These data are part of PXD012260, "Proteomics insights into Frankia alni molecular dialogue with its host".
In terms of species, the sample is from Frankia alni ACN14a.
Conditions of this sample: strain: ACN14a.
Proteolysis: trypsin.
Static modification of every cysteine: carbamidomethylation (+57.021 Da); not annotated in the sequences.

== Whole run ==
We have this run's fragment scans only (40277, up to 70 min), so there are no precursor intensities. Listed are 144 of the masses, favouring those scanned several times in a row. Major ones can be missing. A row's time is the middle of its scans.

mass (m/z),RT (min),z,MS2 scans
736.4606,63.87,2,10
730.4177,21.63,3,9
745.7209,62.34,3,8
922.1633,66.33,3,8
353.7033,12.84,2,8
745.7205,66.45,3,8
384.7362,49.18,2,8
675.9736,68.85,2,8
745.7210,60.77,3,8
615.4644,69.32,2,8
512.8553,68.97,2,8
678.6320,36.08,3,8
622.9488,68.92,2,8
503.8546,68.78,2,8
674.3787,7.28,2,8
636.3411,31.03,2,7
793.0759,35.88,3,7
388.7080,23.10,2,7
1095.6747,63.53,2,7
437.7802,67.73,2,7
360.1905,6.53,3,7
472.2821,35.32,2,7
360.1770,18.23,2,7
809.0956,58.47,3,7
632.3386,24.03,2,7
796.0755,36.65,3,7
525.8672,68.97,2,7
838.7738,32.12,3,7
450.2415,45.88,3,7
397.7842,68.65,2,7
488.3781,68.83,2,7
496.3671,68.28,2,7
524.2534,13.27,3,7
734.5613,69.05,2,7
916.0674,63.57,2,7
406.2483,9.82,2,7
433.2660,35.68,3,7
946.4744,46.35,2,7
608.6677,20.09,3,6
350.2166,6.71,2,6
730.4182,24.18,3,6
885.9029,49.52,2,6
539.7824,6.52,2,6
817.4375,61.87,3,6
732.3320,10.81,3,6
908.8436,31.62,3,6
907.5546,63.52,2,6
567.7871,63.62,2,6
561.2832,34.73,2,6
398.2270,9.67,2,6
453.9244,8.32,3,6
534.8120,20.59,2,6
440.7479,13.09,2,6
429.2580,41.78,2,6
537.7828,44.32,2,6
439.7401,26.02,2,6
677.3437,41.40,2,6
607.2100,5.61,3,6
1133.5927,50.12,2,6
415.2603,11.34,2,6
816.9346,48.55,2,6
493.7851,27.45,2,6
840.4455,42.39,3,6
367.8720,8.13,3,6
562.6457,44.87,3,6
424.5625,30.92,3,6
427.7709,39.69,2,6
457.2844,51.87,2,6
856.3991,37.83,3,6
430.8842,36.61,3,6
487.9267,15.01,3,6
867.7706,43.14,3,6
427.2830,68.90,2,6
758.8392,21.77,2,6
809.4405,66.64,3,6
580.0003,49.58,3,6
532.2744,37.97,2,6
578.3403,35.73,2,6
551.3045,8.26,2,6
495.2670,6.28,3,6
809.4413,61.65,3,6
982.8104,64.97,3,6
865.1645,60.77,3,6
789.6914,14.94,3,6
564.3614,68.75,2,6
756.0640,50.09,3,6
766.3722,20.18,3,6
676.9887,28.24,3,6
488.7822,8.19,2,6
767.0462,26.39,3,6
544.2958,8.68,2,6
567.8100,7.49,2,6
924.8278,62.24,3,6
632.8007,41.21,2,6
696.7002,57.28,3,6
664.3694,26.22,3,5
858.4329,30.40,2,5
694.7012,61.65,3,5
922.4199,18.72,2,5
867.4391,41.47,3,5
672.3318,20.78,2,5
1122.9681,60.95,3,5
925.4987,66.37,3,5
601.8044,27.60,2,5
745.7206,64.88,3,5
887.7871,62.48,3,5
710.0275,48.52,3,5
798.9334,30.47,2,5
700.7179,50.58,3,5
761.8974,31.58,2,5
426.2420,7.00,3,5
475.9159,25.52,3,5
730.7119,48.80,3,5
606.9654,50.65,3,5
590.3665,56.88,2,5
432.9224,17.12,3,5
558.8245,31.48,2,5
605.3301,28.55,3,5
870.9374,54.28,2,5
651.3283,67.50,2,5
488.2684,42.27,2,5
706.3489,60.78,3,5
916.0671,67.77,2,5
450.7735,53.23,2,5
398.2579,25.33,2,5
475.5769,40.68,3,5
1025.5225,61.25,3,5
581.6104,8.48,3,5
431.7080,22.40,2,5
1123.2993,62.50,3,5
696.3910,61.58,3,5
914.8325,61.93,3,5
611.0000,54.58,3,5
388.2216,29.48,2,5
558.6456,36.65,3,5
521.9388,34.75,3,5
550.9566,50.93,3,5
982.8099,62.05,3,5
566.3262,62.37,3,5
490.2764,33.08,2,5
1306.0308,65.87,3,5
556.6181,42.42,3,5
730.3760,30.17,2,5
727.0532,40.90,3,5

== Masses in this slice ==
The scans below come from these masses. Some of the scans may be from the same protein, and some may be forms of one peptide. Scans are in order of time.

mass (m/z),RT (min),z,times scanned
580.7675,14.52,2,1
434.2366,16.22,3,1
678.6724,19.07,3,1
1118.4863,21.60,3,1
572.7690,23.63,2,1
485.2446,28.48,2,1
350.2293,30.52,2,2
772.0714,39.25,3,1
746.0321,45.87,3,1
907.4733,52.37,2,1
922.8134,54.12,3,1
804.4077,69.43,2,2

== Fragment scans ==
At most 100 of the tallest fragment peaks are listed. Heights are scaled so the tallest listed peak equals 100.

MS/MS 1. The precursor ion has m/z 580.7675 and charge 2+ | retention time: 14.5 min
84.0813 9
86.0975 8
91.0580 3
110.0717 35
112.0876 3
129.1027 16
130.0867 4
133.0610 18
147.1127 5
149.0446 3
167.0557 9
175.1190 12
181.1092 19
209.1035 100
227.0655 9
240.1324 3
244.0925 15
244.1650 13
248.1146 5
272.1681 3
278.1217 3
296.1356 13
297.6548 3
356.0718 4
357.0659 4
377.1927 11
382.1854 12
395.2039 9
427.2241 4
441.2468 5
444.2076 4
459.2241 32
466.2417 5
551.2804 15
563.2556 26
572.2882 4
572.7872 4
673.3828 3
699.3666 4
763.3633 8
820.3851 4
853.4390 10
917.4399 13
Top hit: DQPGPEGSM[+15.9949]VK - 0.90
From: Acyl-CoA dehydrogenase (FRAAL3418, Q0RK96)
Labelled peaks:
* 84.0813 = immonium K-NH3
* 129.1027 = y1-H2O+
* 130.0867 = y1-NH3+
* 147.1127 = y1+
* 227.0655 = b2-NH3+
* 244.0925 = b2+
* 382.1854 = y7++
* 427.2241 = y9-CH4SO++
* 459.2241 = y9++
* 699.3666 = y7-CH4SO+
* 763.3633 = y7+
* 820.3851 = y8+
* 853.4390 = y9-CH4SO+
* 917.4399 = y9+

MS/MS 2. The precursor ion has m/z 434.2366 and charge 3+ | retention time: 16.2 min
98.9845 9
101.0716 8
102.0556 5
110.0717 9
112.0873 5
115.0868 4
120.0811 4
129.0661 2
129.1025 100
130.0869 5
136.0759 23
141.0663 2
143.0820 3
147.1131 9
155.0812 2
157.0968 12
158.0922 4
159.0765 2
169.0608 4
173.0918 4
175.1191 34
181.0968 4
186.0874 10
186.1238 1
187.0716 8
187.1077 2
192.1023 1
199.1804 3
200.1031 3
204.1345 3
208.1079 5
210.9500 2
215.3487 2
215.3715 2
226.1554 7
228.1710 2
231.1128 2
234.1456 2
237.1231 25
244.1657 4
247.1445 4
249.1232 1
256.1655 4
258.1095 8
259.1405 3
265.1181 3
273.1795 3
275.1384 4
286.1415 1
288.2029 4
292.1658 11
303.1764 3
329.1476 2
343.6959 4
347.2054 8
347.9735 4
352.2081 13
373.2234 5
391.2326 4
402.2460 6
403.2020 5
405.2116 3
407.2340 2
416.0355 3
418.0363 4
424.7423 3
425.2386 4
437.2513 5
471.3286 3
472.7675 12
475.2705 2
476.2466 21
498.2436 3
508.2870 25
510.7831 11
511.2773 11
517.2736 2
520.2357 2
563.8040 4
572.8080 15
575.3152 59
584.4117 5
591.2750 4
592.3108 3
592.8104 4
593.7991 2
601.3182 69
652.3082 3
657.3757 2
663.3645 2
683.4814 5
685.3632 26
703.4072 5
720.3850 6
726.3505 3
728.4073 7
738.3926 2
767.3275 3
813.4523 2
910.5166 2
Top hit: VGEAAQAETIRR - 0.99
From: GTP pyrophosphokinase (ATP:GTP 3'-pyrophosphotransferase) (PpGpp synthetase I) ((P)ppGpp synthetase) (relA1, Q0RNU0)
Labelled peaks:
* 101.0716 = immonium Q
* 102.0556 = immonium E
* 112.0873 = immonium R-NH3
* 129.1025 = a2+
* 157.0968 = b2+
* 158.0922 = y1-NH3+
* 175.1191 = y1+
* 258.1095 = internal-GEA
* 273.1795 = y4++
* 286.1415 = b3+
* 329.1476 = internal-QAE
* 373.2234 = y6++
* 437.2513 = y7++
* 472.7675 = y8++
* 508.2870 = y9++
* 563.8040 = b11++
* 572.8080 = y10++
* 592.3108 = y11-H2O++
* 592.8104 = y11-NH3++
* 601.3182 = y11++
* 657.3757 = y5-NH3+
* 728.4073 = y6-NH3+

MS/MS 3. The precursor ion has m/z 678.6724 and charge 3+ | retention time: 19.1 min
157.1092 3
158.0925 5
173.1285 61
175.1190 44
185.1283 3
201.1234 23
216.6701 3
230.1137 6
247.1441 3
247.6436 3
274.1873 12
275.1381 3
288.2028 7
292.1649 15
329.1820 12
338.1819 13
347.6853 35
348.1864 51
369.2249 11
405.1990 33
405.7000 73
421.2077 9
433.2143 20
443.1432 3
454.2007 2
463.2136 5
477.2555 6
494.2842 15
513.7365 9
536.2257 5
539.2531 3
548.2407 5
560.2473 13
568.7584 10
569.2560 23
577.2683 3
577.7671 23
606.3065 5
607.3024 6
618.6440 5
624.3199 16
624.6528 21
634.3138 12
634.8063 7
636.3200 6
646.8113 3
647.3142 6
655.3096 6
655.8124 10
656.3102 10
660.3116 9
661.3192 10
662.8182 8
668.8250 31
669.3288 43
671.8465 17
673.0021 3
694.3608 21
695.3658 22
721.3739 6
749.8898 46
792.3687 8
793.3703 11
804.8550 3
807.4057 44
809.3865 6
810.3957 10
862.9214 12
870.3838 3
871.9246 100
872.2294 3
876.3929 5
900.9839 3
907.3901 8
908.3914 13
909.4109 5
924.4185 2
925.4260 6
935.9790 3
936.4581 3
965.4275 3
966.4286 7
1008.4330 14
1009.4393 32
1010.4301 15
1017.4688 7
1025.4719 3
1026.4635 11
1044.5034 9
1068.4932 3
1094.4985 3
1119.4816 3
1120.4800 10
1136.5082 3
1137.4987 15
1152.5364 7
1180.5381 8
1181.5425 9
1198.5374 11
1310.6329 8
Top hit: YKEDGVAARPSAAAVDSGGGR - 0.99
From: GTP pyrophosphokinase (ATP:GTP 3'-pyrophosphotransferase) (PpGpp synthetase I) ((P)ppGpp synthetase) (relA1, Q0RNU0)
Labelled peaks:
* 157.1092 = y1-H2O+
* 158.0925 = y1-NH3+
* 175.1190 = y1+
* 230.1137 = internal-SAA
* 275.1381 = b2-NH3+
* 292.1649 = b2+
* 421.2077 = b3+
* 433.2143 = y5+
* 536.2257 = b4+
* 548.2407 = y6+
* 624.3199 = y20+++
* 624.6528 = y20+++ iso1
* 636.3200 = y14++
* 647.3142 = y7+
* 671.8465 = y15++
* 673.0021 = parent-NH3+++
* 694.3608 = b14++
* 721.3739 = y16++
* 749.8898 = y17++
* 807.4057 = y18++
* 862.9214 = y19-H2O++
* 871.9246 = y19++
* 935.9790 = y20++
* 1044.5034 = y12+
Further peaks fit a co-eluting peptide: SLQTDDAERYR/2 at m/z 677.32, with b2+ 201.1234, b3+ 329.1820, y2+ 338.1819, y3+ 494.2842, y6+ 809.3865, y7+ 924.4185

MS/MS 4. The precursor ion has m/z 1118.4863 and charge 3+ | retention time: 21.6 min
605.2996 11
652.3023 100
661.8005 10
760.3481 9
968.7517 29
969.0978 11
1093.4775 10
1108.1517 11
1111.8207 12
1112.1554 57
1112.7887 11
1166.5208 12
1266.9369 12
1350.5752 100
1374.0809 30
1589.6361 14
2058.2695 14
Top hit: unassigned

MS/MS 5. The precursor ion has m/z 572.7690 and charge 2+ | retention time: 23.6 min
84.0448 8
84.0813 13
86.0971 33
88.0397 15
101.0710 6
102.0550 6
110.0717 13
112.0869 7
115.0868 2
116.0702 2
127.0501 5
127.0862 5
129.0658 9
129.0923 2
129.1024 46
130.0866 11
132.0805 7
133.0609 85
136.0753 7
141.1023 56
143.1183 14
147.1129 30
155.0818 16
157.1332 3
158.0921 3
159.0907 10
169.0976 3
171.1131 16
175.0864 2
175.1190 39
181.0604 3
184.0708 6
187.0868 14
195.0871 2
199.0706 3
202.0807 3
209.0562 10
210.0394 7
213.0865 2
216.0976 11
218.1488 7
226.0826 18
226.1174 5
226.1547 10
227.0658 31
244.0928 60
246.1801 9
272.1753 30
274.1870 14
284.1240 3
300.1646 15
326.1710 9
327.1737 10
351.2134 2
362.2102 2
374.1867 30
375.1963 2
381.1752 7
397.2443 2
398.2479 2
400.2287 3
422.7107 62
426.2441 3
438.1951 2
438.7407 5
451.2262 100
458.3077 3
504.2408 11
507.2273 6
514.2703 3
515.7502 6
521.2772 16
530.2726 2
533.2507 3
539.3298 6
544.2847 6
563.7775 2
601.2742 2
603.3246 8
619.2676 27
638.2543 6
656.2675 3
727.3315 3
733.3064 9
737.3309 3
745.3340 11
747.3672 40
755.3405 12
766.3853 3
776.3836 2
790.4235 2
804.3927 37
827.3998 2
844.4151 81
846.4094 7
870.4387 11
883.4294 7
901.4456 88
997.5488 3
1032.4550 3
Against scan 1, this peptide measures about 16.00 Da lighter. Shared peaks include that scan's b2+ and y1+. Shifted by that mass, divided by the ion's charge: scan 1's y7+ to 747.3672, y7++ to 374.1867, y8+ to 804.3927, y9+ to 901.4456, y9++ to 451.2262.
Top hit: DQPGPEGSMVK - 0.99
From: Acyl-CoA dehydrogenase (FRAAL3418, Q0RK96)
Labelled peaks:
* 84.0448 = immonium E-H2O
* 84.0813 = immonium K-NH3
* 88.0397 = a1+
* 101.0710 = immonium Q
* 102.0550 = immonium E
* 129.1024 = y1-H2O+
* 130.0866 = y1-NH3+
* 147.1129 = y1+
* 216.0976 = a2+
* 226.0826 = b2-H2O+
* 227.0658 = b2-NH3+
* 244.0928 = b2+
* 246.1801 = y2+
* 284.1240 = internal-GPE
* 374.1867 = y7++
* 381.1752 = internal-PGPE
* 438.1951 = internal-PGPEG
* 451.2262 = y9++
* 521.2772 = y5+
* 747.3672 = y7+
* 804.3927 = y8+
* 883.4294 = y9-H2O+
* 901.4456 = y9+
Further peaks fit a co-eluting peptide: LWPKDEAER/2 at m/z 572.29, with y1+ 175.1190, y3+ 375.1963, y4+ 504.2408, y5+ 619.2676, y7+ 844.4151

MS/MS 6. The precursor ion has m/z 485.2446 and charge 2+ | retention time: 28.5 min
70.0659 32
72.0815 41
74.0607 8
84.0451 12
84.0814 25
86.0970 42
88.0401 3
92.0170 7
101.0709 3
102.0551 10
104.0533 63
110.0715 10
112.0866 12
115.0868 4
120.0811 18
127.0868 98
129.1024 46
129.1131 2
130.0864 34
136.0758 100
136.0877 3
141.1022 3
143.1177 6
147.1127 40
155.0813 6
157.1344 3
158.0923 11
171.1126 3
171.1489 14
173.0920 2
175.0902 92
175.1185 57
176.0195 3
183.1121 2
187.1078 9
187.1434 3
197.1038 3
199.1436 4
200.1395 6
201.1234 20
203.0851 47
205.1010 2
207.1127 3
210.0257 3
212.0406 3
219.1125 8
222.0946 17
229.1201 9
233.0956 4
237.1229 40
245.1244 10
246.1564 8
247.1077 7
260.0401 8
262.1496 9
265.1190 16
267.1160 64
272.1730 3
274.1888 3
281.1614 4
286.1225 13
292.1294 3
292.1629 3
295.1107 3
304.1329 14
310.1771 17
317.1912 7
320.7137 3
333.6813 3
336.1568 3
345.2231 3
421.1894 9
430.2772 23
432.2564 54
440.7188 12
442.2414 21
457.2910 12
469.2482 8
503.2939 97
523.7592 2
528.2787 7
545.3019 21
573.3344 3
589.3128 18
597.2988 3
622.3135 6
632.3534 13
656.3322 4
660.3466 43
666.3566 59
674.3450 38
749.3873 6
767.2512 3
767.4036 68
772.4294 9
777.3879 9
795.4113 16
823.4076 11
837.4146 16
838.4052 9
Top hit: AMTYAGISR - 0.99
From: Acyl-CoA dehydrogenase (FRAAL3418, Q0RK96)
Labelled peaks:
* 74.0607 = immonium T
* 86.0970 = immonium L/I
* 104.0533 = immonium M
* 112.0866 = immonium R-NH3
* 129.1131 = immonium R
* 136.0758 = immonium Y
* 143.1177 = internal-GI-CO
* 158.0923 = y1-NH3+
* 171.1126 = internal-GI
* 175.0902 = a2+
* 175.1185 = y1+
* 183.1121 = internal-IS-H2O
* 201.1234 = internal-IS
* 203.0851 = b2+
* 205.1010 = internal-MT-CO
* 233.0956 = internal-MT
* 237.1229 = internal-TY-CO
* 245.1244 = y2-NH3+
* 247.1077 = internal-TY-H2O
* 262.1496 = y2+
* 265.1190 = internal-TY
* 286.1225 = b3-H2O+
* 292.1294 = internal-YAG
* 304.1329 = b3+
* 333.6813 = y6++
* 336.1568 = internal-TYA
* 432.2564 = y4+
* 440.7188 = y8-H2O++
* 503.2939 = y5+
* 666.3566 = y6+
* 749.3873 = y7-H2O+
* 767.4036 = y7+
Further peaks fit a co-eluting peptide: GRLDFAYK/2 at m/z 485.26, with y1+ 147.1127, y2+ 310.1771, b4+ 442.2414, y4+ 528.2787, b5+ 589.3128, b6+ 660.3466, b7+ 823.4076

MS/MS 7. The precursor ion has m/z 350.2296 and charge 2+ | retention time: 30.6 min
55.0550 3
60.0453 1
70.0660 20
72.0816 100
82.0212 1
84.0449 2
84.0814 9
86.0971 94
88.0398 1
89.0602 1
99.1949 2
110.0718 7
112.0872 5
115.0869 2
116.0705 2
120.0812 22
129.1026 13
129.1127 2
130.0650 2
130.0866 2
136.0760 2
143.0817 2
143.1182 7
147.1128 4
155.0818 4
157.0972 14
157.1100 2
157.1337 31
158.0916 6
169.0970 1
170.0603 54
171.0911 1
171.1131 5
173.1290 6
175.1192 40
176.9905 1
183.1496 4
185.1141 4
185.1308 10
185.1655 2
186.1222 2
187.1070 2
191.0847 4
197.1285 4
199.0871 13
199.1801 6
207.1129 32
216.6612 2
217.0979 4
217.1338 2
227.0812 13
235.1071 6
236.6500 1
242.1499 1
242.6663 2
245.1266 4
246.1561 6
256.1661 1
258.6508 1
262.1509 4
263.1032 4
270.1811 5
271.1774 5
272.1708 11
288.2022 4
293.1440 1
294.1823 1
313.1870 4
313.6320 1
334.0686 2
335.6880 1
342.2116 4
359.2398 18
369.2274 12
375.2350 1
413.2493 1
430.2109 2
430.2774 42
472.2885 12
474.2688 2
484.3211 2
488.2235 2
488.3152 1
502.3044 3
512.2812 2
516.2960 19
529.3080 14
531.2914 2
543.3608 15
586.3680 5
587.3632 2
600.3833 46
Top hit: VGLAAIR - 0.99
From: DNA polymerase III subunit alpha (dnaE, Q0RHH7)
Labelled peaks:
* 72.0816 = immonium V
* 86.0971 = immonium L/I
* 112.0872 = immonium R-NH3
* 115.0869 = internal-AA-CO
* 129.1026 = a2+
* 129.1127 = immonium R
* 143.0817 = internal-AA
* 143.1182 = internal-GL-CO
* 157.0972 = b2+
* 157.1100 = y1-H2O+
* 158.0916 = y1-NH3+
* 171.1131 = internal-GL
* 175.1192 = y1+
* 242.1499 = internal-GLA
* 256.1661 = internal-LAA
* 270.1811 = b3+
* 271.1774 = y2-NH3+
* 288.2022 = y2+
* 313.1870 = internal-GLAA
* 342.2116 = y3-NH3+
* 359.2398 = y3+
* 413.2493 = y4-NH3+
* 430.2774 = y4+
* 543.3608 = y5+
* 600.3833 = y6+

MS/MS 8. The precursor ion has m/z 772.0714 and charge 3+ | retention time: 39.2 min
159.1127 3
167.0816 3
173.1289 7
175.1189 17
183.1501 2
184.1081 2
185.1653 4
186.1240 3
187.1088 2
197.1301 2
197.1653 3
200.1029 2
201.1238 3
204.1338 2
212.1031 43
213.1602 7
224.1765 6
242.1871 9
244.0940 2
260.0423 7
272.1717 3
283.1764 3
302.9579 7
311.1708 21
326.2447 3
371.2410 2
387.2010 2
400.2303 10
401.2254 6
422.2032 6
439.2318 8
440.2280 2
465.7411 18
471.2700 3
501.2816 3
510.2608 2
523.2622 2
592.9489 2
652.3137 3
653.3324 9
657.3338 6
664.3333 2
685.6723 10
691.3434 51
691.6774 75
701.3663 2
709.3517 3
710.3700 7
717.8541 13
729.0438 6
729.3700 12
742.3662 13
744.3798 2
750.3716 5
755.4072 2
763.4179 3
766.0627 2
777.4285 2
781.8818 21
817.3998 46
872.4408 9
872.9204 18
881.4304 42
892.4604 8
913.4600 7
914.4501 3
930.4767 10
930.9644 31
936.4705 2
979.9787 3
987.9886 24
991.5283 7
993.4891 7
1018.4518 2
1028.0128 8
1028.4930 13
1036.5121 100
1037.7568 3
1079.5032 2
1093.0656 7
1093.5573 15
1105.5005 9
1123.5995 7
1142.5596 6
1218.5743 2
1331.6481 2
Top hit: unidentified

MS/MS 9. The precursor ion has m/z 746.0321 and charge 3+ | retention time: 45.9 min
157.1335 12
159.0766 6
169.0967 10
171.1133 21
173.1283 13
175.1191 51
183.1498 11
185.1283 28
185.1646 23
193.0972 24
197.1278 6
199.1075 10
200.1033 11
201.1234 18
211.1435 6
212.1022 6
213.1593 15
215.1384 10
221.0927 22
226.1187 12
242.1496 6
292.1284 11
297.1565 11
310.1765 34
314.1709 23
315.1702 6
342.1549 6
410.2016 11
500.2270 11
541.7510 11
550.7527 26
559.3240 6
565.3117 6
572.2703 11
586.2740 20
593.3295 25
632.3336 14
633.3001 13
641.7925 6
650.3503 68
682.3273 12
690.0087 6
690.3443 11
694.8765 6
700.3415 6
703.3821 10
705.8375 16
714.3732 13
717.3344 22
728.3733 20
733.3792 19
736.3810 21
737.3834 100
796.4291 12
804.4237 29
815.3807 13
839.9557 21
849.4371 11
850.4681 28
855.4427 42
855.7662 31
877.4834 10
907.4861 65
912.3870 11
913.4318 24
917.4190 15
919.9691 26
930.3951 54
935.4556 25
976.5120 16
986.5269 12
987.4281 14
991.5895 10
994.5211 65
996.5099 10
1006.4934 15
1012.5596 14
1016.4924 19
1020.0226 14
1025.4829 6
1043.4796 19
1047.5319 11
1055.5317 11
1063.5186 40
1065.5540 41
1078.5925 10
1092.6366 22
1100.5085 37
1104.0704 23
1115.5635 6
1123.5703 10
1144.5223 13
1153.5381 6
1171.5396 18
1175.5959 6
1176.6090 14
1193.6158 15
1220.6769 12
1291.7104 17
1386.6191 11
Top hit: GFHGTSIDDLGAASGISGPSVYK - 0.99
From: TetR-family transcriptional regulator (FRAAL5460, Q0REL5)
Labelled peaks:
* 159.0766 = internal-GT
* 171.1133 = internal-LG
* 173.1283 = internal-SI-CO
* 200.1033 = internal-GAA
* 201.1234 = internal-SI
* 242.1496 = internal-LGA
* 310.1765 = y2+
* 342.1549 = b3+
* 500.2270 = b5+
* 541.7510 = b11-H2O++
* 550.7527 = b11++
* 586.2740 = b12++
* 593.3295 = y5+
* 650.3503 = y6+
* 682.3273 = b7-H2O+
* 700.3415 = b7+
* 737.3834 = y7+
* 850.4681 = y8+
* 907.4861 = y9+
* 912.3870 = b9-H2O+
* 930.3951 = b9+
* 976.5120 = y10-H2O+
* 994.5211 = y10+
* 1043.4796 = b10+
* 1065.5540 = y11+
* 1100.5085 = b11+
* 1153.5381 = b12-H2O+
* 1171.5396 = b12+
* 1175.5959 = y13-H2O+
* 1193.6158 = y13+
* 1386.6191 = b15+
Further peaks fit a co-eluting peptide: LAELGAMATSAAEVR/2 at m/z 745.39, with y1+ 175.1191, b2+ 185.1283, b3+ 314.1709, y6+ 632.3336, y7+ 733.3792, y8+ 804.4237, y9+ 935.4556, y10+ 1006.4934, y11+ 1063.5186, y12+ 1176.6090

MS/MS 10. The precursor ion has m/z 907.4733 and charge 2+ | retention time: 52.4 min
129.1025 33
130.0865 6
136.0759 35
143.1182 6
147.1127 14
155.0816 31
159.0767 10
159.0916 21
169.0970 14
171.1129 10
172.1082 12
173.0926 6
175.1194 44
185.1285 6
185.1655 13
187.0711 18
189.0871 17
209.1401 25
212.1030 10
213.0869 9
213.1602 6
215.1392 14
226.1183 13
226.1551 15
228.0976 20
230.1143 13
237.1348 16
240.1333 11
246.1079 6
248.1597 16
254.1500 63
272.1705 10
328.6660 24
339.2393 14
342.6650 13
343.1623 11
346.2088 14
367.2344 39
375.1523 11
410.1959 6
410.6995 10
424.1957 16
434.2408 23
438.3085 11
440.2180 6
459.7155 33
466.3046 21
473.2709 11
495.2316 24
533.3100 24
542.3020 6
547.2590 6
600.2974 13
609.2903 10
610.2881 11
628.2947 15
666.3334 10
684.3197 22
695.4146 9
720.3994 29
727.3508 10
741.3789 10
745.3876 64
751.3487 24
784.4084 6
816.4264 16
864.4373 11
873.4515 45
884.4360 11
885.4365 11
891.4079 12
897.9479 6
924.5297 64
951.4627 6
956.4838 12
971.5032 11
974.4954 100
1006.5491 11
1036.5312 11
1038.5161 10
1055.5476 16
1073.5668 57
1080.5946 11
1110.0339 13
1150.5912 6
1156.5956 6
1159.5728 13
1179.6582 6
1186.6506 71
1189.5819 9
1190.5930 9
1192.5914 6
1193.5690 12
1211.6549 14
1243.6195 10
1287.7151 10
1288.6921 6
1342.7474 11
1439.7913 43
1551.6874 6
Top hit: STGEPGVLVTGAPDVWTK - 0.99
From: GTP pyrophosphokinase (ATP:GTP 3'-pyrophosphotransferase) (PpGpp synthetase I) ((P)ppGpp synthetase) (relA1, Q0RNU0)
Labelled peaks:
* 129.1025 = y1-H2O+
* 130.0865 = y1-NH3+
* 147.1127 = y1+
* 159.0916 = immonium W
* 189.0871 = b2+
* 212.1030 = internal-TGA-H2O
* 226.1183 = internal-GAP
* 228.0976 = b3-H2O+
* 230.1143 = internal-TGA
* 246.1079 = b3+
* 248.1597 = y2+
* 254.1500 = internal-PGV
* 367.2344 = internal-PGVL
* 375.1523 = b4+
* 434.2408 = y3+
* 466.3046 = internal-PGVLV
* 533.3100 = y4+
* 600.2974 = a7+
* 610.2881 = b7-H2O+
* 628.2947 = b7+
* 720.3994 = y14++
* 741.3789 = b8+
* 745.3876 = y6+
* 816.4264 = y7+
* 873.4515 = y8+
* 956.4838 = y9-H2O+
* 974.4954 = y9+
* 1055.5476 = y10-H2O+
* 1073.5668 = y10+
* 1186.6506 = y11+
* 1342.7474 = y13+
* 1439.7913 = y14+

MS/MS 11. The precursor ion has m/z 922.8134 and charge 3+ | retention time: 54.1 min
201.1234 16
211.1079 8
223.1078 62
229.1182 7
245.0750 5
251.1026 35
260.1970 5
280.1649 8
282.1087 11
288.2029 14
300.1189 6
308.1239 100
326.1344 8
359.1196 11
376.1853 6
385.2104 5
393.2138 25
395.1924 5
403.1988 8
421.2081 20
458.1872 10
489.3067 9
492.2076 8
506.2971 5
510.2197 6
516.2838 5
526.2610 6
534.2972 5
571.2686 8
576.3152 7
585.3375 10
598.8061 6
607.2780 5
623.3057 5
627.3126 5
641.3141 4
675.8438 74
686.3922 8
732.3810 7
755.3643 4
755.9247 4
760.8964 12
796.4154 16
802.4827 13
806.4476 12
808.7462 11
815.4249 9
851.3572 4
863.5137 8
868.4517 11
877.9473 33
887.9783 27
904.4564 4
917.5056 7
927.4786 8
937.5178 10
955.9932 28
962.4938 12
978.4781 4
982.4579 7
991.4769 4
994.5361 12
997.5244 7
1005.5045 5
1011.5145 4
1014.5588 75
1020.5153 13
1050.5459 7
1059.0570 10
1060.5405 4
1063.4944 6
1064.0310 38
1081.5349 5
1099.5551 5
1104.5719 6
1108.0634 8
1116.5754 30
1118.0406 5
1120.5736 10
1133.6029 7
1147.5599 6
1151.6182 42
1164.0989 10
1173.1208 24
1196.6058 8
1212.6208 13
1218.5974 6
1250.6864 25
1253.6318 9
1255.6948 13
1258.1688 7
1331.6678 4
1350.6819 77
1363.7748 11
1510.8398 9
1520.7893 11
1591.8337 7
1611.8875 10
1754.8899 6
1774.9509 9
Top hit: unassigned

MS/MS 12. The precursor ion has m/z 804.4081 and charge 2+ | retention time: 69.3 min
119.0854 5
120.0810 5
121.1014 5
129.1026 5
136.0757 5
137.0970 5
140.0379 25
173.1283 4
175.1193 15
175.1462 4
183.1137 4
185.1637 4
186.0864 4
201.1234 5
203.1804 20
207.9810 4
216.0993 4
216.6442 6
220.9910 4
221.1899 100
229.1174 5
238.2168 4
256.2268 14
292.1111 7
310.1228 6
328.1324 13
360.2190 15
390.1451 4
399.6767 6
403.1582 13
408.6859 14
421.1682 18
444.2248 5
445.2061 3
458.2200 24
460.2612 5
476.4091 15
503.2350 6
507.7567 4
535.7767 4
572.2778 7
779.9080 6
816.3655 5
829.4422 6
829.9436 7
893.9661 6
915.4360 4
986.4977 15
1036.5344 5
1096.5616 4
Top hit: unidentified

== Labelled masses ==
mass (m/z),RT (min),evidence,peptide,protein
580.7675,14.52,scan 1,DQPGPEGSM[+15.9949]VK,Acyl-CoA dehydrogenase (Q0RK96)
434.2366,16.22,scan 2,VGEAAQAETIRR,relA1
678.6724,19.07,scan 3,YKEDGVAARPSAAAVDSGGGR,relA1
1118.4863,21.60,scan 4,unknown,-
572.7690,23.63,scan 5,DQPGPEGSMVK,Acyl-CoA dehydrogenase (Q0RK96)
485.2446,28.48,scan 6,AMTYAGISR,Acyl-CoA dehydrogenase (Q0RK96)
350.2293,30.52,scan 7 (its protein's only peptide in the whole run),VGLAAIR,dnaE (rests on one peptide)
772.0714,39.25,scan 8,unknown,-
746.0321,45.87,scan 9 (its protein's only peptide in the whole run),GFHGTSIDDLGAASGISGPSVYK,TetR-family transcriptional regulator (Q0REL5) (rests on one peptide)
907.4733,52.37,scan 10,STGEPGVLVTGAPDVWTK,relA1
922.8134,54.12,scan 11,unknown,-
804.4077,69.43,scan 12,unknown,-

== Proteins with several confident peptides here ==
- Scans 1, 5 and 6: 2 peptides of Acyl-CoA dehydrogenase (FRAAL3418, Q0RK96). These scans cover residues 300-308 and 313-323 of its 390 residues.
- Scans 2, 3 and 10: 3 peptides of GTP pyrophosphokinase (ATP:GTP 3'-pyrophosphotransferase) (PpGpp synthetase I) ((P)ppGpp synthetase) (relA1, Q0RNU0). These scans cover residues 102-113, 333-353 and 582-599 of its 737 residues.